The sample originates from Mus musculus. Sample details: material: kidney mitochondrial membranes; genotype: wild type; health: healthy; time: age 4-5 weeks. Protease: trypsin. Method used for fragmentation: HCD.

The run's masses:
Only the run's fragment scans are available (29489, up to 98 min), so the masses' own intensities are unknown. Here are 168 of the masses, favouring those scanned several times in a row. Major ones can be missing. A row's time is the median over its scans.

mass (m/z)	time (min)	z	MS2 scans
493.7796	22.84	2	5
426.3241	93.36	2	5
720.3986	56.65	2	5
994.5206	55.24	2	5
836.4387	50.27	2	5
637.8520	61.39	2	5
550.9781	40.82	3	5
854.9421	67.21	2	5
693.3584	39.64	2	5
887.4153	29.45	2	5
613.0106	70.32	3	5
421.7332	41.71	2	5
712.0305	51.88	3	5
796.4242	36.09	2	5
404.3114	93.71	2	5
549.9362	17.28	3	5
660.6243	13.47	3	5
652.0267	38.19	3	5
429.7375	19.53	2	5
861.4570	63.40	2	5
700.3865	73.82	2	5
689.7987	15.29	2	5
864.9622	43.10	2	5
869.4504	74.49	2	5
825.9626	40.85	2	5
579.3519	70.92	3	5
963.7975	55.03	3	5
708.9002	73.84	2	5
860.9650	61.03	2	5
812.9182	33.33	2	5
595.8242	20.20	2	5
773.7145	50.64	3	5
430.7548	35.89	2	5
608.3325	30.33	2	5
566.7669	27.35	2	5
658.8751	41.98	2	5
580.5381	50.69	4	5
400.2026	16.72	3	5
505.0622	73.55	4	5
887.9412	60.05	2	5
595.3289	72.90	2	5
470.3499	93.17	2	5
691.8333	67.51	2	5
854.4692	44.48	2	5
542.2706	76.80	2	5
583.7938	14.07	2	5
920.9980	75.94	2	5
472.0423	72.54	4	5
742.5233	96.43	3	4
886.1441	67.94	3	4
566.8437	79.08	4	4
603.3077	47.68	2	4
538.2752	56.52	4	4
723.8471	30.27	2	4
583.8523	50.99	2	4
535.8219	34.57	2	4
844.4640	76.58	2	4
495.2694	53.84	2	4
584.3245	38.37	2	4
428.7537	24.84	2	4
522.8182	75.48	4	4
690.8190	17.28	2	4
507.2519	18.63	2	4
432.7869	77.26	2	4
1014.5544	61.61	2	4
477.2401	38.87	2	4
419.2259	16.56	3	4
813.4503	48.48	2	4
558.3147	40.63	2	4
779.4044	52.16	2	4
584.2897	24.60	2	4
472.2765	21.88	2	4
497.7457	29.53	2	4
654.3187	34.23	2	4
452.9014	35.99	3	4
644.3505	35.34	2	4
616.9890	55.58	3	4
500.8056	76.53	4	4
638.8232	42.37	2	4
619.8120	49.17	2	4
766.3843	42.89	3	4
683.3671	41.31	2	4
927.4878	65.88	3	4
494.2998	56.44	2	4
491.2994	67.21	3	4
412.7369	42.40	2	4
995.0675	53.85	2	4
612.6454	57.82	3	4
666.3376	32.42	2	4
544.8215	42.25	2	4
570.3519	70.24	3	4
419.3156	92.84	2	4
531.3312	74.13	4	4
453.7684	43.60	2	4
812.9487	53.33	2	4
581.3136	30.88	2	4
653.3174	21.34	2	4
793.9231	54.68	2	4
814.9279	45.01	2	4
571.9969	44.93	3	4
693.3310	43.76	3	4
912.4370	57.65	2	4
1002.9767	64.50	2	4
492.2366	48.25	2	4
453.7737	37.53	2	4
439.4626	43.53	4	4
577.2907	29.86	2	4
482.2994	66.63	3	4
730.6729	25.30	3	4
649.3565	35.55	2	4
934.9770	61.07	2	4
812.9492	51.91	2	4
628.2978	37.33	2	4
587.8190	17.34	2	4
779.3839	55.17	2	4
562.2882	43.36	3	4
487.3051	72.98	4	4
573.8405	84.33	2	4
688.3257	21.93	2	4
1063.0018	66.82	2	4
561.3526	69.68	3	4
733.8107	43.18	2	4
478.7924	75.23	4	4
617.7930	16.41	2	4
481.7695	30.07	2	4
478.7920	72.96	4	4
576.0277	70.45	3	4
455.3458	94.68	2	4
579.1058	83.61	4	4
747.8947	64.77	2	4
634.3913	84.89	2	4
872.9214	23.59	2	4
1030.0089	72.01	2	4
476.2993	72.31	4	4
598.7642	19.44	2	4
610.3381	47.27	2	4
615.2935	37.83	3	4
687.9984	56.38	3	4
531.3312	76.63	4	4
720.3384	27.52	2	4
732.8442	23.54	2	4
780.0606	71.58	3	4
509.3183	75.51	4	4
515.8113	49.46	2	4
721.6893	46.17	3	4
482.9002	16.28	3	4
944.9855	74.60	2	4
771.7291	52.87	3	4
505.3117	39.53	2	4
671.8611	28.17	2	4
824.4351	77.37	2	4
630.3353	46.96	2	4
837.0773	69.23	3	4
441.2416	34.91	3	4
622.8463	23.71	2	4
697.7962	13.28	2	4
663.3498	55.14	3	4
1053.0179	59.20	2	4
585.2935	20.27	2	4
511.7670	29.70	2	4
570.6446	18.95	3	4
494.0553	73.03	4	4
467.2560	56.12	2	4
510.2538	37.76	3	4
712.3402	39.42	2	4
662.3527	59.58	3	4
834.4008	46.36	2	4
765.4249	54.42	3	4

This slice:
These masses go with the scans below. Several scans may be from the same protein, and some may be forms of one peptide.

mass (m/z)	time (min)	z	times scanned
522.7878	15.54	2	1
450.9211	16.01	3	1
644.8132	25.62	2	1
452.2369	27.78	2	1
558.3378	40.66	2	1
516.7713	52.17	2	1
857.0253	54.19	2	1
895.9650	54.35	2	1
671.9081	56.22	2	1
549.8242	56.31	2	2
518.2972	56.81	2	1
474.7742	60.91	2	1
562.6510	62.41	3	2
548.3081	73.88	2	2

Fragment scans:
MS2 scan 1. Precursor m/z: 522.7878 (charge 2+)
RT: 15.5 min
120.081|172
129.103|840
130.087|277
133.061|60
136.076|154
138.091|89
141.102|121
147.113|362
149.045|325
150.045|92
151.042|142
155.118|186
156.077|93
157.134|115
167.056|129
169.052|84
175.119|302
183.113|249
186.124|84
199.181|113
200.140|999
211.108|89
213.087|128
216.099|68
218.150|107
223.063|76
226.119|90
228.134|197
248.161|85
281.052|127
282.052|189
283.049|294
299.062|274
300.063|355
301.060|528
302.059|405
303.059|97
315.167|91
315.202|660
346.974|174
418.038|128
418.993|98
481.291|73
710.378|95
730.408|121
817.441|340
Labelled peaks: 147.11 is y1 +K, 218.15 is y2 +A, 315.20 is y3 +P, 730.41 is y7, 817.44 is y8 +S, 228.13 is b2 +NL, 315.17 is b3 +S, 129.10 is y1-18, 130.09 is y1-17, 211.11 is b2-17, 200.14 is a2
Possible sequences: {"NLSTSQVPAK": "firm"}
Protein: Carnitine O-acetyltransferase (Crat, P47934)

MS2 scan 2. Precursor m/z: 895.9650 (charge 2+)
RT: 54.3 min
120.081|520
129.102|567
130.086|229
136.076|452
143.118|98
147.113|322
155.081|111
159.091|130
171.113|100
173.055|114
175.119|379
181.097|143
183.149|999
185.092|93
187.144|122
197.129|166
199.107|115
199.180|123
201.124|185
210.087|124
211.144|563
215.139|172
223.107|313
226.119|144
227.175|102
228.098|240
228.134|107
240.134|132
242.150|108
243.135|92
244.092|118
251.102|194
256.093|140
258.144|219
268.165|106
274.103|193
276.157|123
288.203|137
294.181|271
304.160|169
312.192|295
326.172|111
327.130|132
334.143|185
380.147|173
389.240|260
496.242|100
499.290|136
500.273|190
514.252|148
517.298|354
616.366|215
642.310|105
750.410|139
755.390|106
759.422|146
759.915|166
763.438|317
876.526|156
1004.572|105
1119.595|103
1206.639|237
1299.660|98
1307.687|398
Labelled peaks: 147.11 is y1 +K, 276.16 is y2 +E, 389.24 is y3 +L, 517.30 is y4 +Q, 616.37 is y5 +V, 763.44 is y6 +F, 876.53 is y7 +I, 1004.57 is y8 +Q, 1119.60 is y9 +D, 1206.64 is y10 +S, 1307.69 is y11 +T, 759.42 is y13(2+) +PL, 173.06 is b2 +DG, 274.10 is b3 +T, 129.10 is y1-18, 130.09 is y1-17, 258.14 is y2-18, 499.29 is y4-18, 500.27 is y4-17, 750.41 is y13-18(2+), 256.09 is b3-18, 294.18 is int TPL-18, 312.19 is int TPL, 514.25 is int PLTSD, 642.31 is int PLTSDQ, 120.08 is imm F
Possible sequences: {"DGTPLTSDQIFVQLEK": "firm"}
Protein: Carnitine O-acetyltransferase (Crat, P47934)

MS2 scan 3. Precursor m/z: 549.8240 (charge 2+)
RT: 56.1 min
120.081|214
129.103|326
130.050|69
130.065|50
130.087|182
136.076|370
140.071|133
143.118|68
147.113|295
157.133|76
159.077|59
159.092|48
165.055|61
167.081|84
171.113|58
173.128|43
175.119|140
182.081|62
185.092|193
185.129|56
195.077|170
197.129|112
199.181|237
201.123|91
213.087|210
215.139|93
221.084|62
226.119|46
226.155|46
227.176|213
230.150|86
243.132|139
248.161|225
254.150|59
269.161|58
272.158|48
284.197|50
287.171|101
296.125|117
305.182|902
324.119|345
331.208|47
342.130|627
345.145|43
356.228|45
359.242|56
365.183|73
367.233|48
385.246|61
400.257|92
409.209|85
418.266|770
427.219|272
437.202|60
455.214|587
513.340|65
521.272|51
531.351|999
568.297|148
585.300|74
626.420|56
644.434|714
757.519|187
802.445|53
Labelled peaks: 147.11 is y1 +K, 248.16 is y2 +T, 305.18 is y3 +G, 418.27 is y4 +L, 531.35 is y5 +L, 644.43 is y6 +L, 757.52 is y7 +L, 213.09 is b2 +[Gln->pyro-Glu]-QT, 342.13 is b3 +E, 455.21 is b4 +L, 568.30 is b5 +L, 129.10 is y1-18, 130.09 is y1-17, 230.15 is y2-18, 287.17 is y3-18, 400.26 is y4-18, 513.34 is y5-18, 626.42 is y6-18, 195.08 is b2-18, 324.12 is b3-18, 437.20 is b4-18, 185.09 is a2, 427.22 is a4, 143.12 is int LG-28, 159.08 is int GT, 171.11 is int LG, 199.18 is int LL-28, 215.14 is int EL-28, 227.18 is int LL, 243.13 is int EL, 254.15 is int LGT-18, 272.16 is int LGT, 284.20 is int LLG, 385.25 is int LLGT
Possible sequences: {"[Gln->pyro-Glu]-QTELLLLGTK": "firm"}
Protein: Peroxisomal sarcosine oxidase (Pipox, Q9D826)

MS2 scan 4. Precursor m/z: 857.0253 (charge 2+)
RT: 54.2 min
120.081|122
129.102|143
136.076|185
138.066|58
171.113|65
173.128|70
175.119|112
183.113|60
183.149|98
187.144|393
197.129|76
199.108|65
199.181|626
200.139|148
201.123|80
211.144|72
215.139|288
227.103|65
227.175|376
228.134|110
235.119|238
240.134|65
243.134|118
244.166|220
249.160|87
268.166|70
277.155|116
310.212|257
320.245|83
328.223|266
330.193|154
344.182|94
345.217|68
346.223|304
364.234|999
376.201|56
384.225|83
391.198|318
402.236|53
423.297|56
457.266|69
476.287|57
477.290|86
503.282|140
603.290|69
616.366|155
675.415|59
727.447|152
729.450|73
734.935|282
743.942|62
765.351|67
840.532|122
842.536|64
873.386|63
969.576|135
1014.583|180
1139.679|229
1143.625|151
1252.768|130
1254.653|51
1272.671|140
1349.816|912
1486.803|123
Labelled peaks: 175.12 is y1 +R, 727.45 is y6, 840.53 is y7 +L, 969.58 is y8 +E, 1139.68 is y10 +GI, 1252.77 is y11 +L, 1349.82 is y12 +P, 675.42 is y12(2+), 743.94 is y13(2+) +H, 227.18 is b2 +LL, 364.23 is b3 +H, 476.29 is y8-18(2+), 734.94 is y13-18(2+), 346.22 is b3-18, 199.18 is a2, 171.11 is int LG, 183.15 is int PL-28, 187.14 is int TL-28, 197.13 is int TL-18, 211.14 is int PL, 215.14 is int TL, 235.12 is int HP, 243.13 is int IE, 268.17 is int PLG
Possible sequences: {"LLHPLGIELPLQTLR": "firm"}
Protein: Peroxisomal sarcosine oxidase (Pipox, Q9D826)
Probably mixed in: IITLEEGDLILTGTPK, 2+, precursor 856.99. Ions: 244.17 is y2, 328.22 is b3, 345.22 is y3, 402.24 is y4, 503.28 is y5, 616.37 is y6, 729.45 is y7, 842.54 is y8, 1014.58 is y10, 1143.63 is y11, 1272.67 is y12, 1486.80 is y14

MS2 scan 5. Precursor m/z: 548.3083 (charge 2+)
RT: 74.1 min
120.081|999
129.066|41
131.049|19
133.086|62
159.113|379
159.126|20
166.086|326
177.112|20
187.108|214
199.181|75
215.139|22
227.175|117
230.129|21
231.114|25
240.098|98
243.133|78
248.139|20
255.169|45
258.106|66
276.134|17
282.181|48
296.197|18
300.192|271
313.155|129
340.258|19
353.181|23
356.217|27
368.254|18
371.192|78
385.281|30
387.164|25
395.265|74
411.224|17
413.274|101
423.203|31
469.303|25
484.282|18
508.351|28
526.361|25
Labelled peaks: 166.09 is y1 +F, 313.16 is y2 +F, 187.11 is b2 +SV, 300.19 is b3 +L, 413.27 is b4 +L, 526.36 is b5 +L, 423.20 is y3-18, 282.18 is b3-18, 395.27 is b4-18, 508.35 is b5-18, 159.11 is a2, 385.28 is a4, 199.18 is int LL-28, 215.14 is int LE-28, 227.18 is int LL, 240.10 is int EQ-18, 243.13 is int LE, 248.14 is int QF-28, 258.11 is int EQ, 276.13 is int QF, 340.26 is int LLL, 353.18 is int LEQ-18, 356.22 is int LLE, 371.19 is int LEQ, 469.30 is int LLLE, 120.08 is imm F
Possible sequences: {"SVLLLEQFF": "firm"}
Protein: Peroxisomal sarcosine oxidase (Pipox, Q9D826)

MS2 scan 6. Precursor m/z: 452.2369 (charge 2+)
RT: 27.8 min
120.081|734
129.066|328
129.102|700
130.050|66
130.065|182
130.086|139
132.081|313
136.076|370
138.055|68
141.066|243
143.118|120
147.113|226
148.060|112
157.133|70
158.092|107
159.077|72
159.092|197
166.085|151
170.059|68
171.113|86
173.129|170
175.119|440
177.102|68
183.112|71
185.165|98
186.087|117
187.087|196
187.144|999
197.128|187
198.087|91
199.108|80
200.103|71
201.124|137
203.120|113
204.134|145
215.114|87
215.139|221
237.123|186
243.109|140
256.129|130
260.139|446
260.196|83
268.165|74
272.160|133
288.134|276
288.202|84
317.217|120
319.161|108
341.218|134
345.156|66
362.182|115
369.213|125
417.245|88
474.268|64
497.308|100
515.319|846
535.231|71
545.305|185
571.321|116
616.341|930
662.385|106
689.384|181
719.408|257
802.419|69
Labelled peaks: 175.12 is y1 +R, 417.25 is y3 +LE, 545.31 is y4 +Q, 616.34 is y5 +A, 802.42 is y6 +W, 288.13 is b2 +TW, 158.09 is y1-17, 260.14 is a2, 159.09 is imm W
Possible sequences: {"TWAQLER": "firm"}
Protein: Peroxisomal sarcosine oxidase (Pipox, Q9D826)

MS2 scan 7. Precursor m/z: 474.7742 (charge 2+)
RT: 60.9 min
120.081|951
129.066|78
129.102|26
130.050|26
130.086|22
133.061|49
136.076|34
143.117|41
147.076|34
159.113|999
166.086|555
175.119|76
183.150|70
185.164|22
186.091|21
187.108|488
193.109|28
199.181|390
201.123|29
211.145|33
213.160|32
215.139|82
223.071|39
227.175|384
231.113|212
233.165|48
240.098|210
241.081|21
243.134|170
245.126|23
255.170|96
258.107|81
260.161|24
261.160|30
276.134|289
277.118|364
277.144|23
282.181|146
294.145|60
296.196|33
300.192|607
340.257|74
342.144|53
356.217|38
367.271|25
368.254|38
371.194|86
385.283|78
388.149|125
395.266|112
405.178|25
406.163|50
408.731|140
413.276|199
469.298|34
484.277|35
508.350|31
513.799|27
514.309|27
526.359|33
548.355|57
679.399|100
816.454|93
Compared with scan 5, the neutral mass is about 147.07 Da lighter. The peaks in common include that scan's b2, b3, b4, b5 and y1.
Labelled peaks: 166.09 is y1 +F, 294.15 is y2 +Q, 187.11 is b2 +SV, 300.19 is b3 +L, 413.28 is b4 +L, 526.36 is b5 +L, 276.13 is y2-18, 277.12 is y2-17, 405.18 is y3-18, 406.16 is y3-17, 282.18 is b3-18, 395.27 is b4-18, 508.35 is b5-18, 159.11 is a2, 385.28 is a4, 185.16 is int VL-28, 199.18 is int LL-28, 213.16 is int VL, 215.14 is int LE-28, 227.18 is int LL, 240.10 is int EQ-18, 243.13 is int LE, 258.11 is int EQ, 340.26 is int LLL, 356.22 is int LLE, 371.19 is int LEQ, 484.28 is int LLEQ, 120.08 is imm F
Possible sequences: {"SVLLLEQF": "firm"}
Protein: Peroxisomal sarcosine oxidase (Pipox, Q9D826)

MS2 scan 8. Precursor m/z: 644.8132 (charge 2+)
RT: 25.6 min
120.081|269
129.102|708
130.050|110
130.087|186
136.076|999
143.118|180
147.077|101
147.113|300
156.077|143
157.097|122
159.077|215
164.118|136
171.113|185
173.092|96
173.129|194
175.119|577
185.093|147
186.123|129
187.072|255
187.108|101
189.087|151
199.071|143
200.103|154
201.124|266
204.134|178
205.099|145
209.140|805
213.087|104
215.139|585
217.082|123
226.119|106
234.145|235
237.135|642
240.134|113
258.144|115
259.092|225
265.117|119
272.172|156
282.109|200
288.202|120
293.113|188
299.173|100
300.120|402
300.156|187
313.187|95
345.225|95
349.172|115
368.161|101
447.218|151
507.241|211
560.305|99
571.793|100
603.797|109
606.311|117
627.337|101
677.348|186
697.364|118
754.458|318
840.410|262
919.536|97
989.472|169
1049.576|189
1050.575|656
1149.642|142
Labelled peaks: 147.11 is y1 +K, 204.13 is y2 +G, 447.22 is y4 +NE, 560.31 is y5 +I, 697.36 is y6 +H, 989.47 is y8 +YE, 187.07 is b2 +DA, 300.16 is b3 +I, 129.10 is y1-18, 130.09 is y1-17, 186.12 is y2-18, 187.11 is y2-17, 159.08 is a2, 136.08 is imm Y
Possible sequences: {"DAIYEHINEGK": "firm"}
Protein: Cytochrome b-c1 complex subunit 9 (Uqcr10, Q8R1I1)

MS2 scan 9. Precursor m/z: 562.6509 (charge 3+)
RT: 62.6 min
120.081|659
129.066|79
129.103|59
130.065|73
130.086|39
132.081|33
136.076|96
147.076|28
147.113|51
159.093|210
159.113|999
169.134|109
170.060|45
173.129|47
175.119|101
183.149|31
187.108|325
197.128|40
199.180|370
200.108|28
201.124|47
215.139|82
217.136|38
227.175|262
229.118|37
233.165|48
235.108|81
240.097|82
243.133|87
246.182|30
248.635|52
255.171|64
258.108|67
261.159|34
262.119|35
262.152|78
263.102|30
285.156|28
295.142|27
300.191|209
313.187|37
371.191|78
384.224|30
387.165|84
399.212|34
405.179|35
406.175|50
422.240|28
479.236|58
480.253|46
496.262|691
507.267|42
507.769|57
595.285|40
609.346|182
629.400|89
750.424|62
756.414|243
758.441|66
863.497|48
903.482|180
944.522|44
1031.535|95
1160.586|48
Against scan 5, the neutral mass is about 590.33 Da heavier. Recurring here: scan 5's b2 and b3. Moved by the same mass: scan 5's y1 to 756.41 (y6 here), y2 to 903.48 (y7 here).
Labelled peaks: 175.12 is y1 +R, 262.15 is y2 +S, 399.21 is y3 +H, 200.11 is y3(2+), 496.26 is y4 +P, 248.64 is y4(2+), 609.35 is y5 +L, 756.41 is y6 +F, 903.48 is y7 +F, 1031.54 is y8 +Q, 1160.59 is y9 +E, 750.42 is y12(2+) +LLL, 187.11 is b2 +SV, 300.19 is b3 +L, 479.24 is y4-17, 507.27 is y8-18(2+), 159.11 is a2, 199.18 is int LL-28, 215.14 is int LE-28, 227.18 is int LL, 233.17 is int FL-28, 240.10 is int EQ-18, 243.13 is int LE, 258.11 is int EQ, 261.16 is int FL, 295.14 is int FF, 371.19 is int LEQ, 387.17 is int EQF-18, 405.18 is int EQF, 120.08 is imm F
Possible sequences: {"SVLLLEQFFLPHSR": "firm"}
Protein: Peroxisomal sarcosine oxidase (Pipox, Q9D826)

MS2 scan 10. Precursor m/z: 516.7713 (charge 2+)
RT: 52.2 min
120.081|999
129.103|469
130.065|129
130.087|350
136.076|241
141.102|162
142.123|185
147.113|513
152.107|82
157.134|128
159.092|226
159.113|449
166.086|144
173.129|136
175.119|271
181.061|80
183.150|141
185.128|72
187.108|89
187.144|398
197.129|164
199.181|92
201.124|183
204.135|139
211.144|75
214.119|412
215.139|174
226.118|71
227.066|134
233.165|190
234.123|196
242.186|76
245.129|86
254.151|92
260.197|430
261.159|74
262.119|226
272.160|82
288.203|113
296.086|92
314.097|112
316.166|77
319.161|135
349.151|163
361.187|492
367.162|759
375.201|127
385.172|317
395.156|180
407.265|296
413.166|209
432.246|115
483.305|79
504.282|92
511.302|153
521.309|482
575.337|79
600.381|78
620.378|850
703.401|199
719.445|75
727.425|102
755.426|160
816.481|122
Labelled peaks: 147.11 is y1 +K, 260.20 is y2 +L, 407.27 is y3 +F, 521.31 is y4 +N, 261.16 is y4(2+), 620.38 is y5 +V, 719.45 is y6 +V, 227.07 is b2 +[Gln->pyro-Glu]-QD, 314.10 is b3 +S, 413.17 is b4 +V, 129.10 is y1-18, 130.09 is y1-17, 242.19 is y2-18, 504.28 is y4-17, 296.09 is b3-18, 395.16 is b4-18, 385.17 is a4, 361.19 is int VNF, 375.20 is int NFL, 120.08 is imm F
Possible sequences: {"[Gln->pyro-Glu]-QDSVVNFLK": "firm"}
Protein: Carnitine O-acetyltransferase (Crat, P47934)

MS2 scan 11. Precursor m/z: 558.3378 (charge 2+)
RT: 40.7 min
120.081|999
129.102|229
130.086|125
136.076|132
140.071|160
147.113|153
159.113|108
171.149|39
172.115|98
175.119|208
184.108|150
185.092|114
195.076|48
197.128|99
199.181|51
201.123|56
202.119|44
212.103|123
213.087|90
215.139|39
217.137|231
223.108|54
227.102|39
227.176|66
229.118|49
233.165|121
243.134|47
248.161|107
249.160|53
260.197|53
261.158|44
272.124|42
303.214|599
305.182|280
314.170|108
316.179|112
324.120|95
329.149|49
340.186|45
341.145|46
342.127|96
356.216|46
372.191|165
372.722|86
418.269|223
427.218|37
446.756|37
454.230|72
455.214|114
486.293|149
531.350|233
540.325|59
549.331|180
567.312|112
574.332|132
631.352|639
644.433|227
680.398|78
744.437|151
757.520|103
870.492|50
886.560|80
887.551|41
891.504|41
Relative to scan 3, the neutral mass is about 17.03 Da heavier. The peaks in common include scan 3's y1, y2, y3, y4, y5, y6 and y7.
Labelled peaks: 147.11 is y1 +K, 248.16 is y2 +T, 305.18 is y3 +G, 418.27 is y4 +L, 531.35 is y5 +L, 644.43 is y6 +L, 757.52 is y7 +L, 886.56 is y8 +E, 129.10 is y1-18, 130.09 is y1-17, 212.10 is b2-18, 213.09 is b2-17, 341.15 is b3-18, 342.13 is b3-17, 454.23 is b4-18, 455.21 is b4-17, 567.31 is b5-18, 680.40 is b6-18, 202.12 is a2, 549.33 is p-18(2+), 356.22 is int ELL
Possible sequences: {"QTELLLLGTK": "firm"}
Protein: Peroxisomal sarcosine oxidase (Pipox, Q9D826)

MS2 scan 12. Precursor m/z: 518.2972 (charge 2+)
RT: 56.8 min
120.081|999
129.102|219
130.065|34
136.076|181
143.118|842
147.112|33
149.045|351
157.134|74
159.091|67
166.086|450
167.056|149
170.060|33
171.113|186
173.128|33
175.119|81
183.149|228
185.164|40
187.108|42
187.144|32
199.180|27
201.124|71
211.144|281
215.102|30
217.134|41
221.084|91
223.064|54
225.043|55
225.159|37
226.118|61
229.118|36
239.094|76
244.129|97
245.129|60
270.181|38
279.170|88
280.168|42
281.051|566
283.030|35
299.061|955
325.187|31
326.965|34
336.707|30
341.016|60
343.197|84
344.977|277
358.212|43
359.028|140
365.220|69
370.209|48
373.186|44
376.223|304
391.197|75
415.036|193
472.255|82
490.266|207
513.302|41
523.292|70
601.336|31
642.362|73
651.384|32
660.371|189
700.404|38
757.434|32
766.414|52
Labelled peaks: 166.09 is y1 +F, 279.17 is y2 +L, 376.22 is y3 +P, 523.29 is y4 +F, 651.38 is y5 +K, 766.41 is y6 +D, 171.11 is b2 +GL, 270.18 is b3 +V, 513.30 is b5 +DK, 660.37 is b6 +F, 358.21 is y3-18, 642.36 is b6-18, 370.21 is b7-18(2+), 143.12 is a2, 343.20 is int VDK, 391.20 is int DKF, 490.27 is int VDKF, 120.08 is imm F
Possible sequences: {"GLVDKFPLF": "firm"}
Protein: Glycerol-3-phosphate dehydrogenase [NAD(+)], cytoplasmic (Gpd1, P13707)

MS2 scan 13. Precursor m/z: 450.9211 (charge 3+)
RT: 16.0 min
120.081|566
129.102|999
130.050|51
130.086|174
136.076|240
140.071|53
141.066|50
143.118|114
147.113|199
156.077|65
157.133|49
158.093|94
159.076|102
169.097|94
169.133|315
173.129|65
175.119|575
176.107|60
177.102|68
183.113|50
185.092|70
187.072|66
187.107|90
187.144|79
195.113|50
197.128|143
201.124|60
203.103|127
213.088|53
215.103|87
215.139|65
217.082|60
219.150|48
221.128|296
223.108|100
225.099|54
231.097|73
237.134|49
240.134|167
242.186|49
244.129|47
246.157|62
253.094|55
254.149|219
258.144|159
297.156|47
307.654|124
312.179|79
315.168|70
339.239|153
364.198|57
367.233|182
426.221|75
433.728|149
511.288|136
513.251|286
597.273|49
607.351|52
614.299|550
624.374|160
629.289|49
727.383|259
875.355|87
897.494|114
Labelled peaks: 175.12 is y1 +R, 312.18 is y2 +H, 426.22 is y3 +N, 513.25 is y4 +S, 614.30 is y5 +T, 307.65 is y5(2+), 727.38 is y6 +L, 364.20 is y6(2+), 897.49 is y8 +GI, 258.14 is b2 +KE, 511.29 is b5 +PVG, 624.37 is b6 +I, 158.09 is y1-17, 597.27 is y5-17, 240.13 is b2-18, 169.10 is b3-18(2+), 607.35 is b6-17, 254.15 is int PVG, 367.23 is int PVGI
Possible sequences: {"KEPVGILTSNHR": "firm"}
Protein: Carnitine O-acetyltransferase (Crat, P47934)

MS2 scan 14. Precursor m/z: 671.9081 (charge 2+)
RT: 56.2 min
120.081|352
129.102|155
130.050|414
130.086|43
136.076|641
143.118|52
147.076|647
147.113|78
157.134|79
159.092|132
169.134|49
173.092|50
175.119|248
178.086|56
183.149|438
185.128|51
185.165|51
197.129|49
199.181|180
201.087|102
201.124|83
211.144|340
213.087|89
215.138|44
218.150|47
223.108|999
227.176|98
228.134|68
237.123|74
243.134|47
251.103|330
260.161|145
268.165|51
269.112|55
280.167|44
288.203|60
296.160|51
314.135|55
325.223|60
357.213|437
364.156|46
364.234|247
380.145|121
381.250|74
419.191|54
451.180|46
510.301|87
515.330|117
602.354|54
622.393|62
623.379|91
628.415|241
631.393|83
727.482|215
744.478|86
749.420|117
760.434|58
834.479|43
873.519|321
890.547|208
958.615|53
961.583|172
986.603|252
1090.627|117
Against scan 4, this peptide measures about 370.23 Da lighter. Recurring here: that scan's b2 and b3. Shifted by that mass: that scan's y6 to 357.21 (y3 here).
Labelled peaks: 147.08 is y1 +Q, 260.16 is y2 +L, 357.21 is y3 +P, 227.18 is b2 +LL, 364.23 is b3 +H, 631.39 is b6 +PLG, 744.48 is b7 +I, 873.52 is b8 +E, 986.60 is b9 +L, 130.05 is y1-17, 243.13 is y2-17, 199.18 is a2, 958.62 is a9, 268.17 is int PLG, 381.25 is int PLGI, 623.38 is int PLGIEL
Possible sequences: {"LLHPLGIELPLQ": "firm"}
Protein: Peroxisomal sarcosine oxidase (Pipox, Q9D826)

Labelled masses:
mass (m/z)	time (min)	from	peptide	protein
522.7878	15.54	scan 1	NLSTSQVPAK	Crat
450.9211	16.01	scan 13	KEPVGILTSNHR	Crat
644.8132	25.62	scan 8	DAIYEHINEGK	Uqcr10
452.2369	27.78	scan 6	TWAQLER	Pipox
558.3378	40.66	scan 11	QTELLLLGTK	Pipox
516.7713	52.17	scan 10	[Gln->pyro-Glu]-QDSVVNFLK	Crat
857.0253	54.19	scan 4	LLHPLGIELPLQTLR	Pipox
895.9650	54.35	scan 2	DGTPLTSDQIFVQLEK	Crat
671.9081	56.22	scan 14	LLHPLGIELPLQ	Pipox
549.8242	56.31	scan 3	[Gln->pyro-Glu]-QTELLLLGTK	Pipox
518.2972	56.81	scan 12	GLVDKFPLF	Gpd1
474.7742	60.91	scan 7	SVLLLEQF	Pipox
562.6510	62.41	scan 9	SVLLLEQFFLPHSR	Pipox
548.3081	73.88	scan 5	SVLLLEQFF	Pipox

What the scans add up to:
- Scans 1, 2, 10 and 13: 4 peptides of Carnitine O-acetyltransferase (Crat, P47934). These scans cover residues 187-195, 220-235, 245-256 and 550-559 of its 626 residues.
- Scans 3, 4, 5, 6, 7, 9, 11 and 14: 7 peptides of Peroxisomal sarcosine oxidase (Pipox, Q9D826). These scans cover residues 32-45, 74-80, 89-98 and 209-223 of its 390 residues.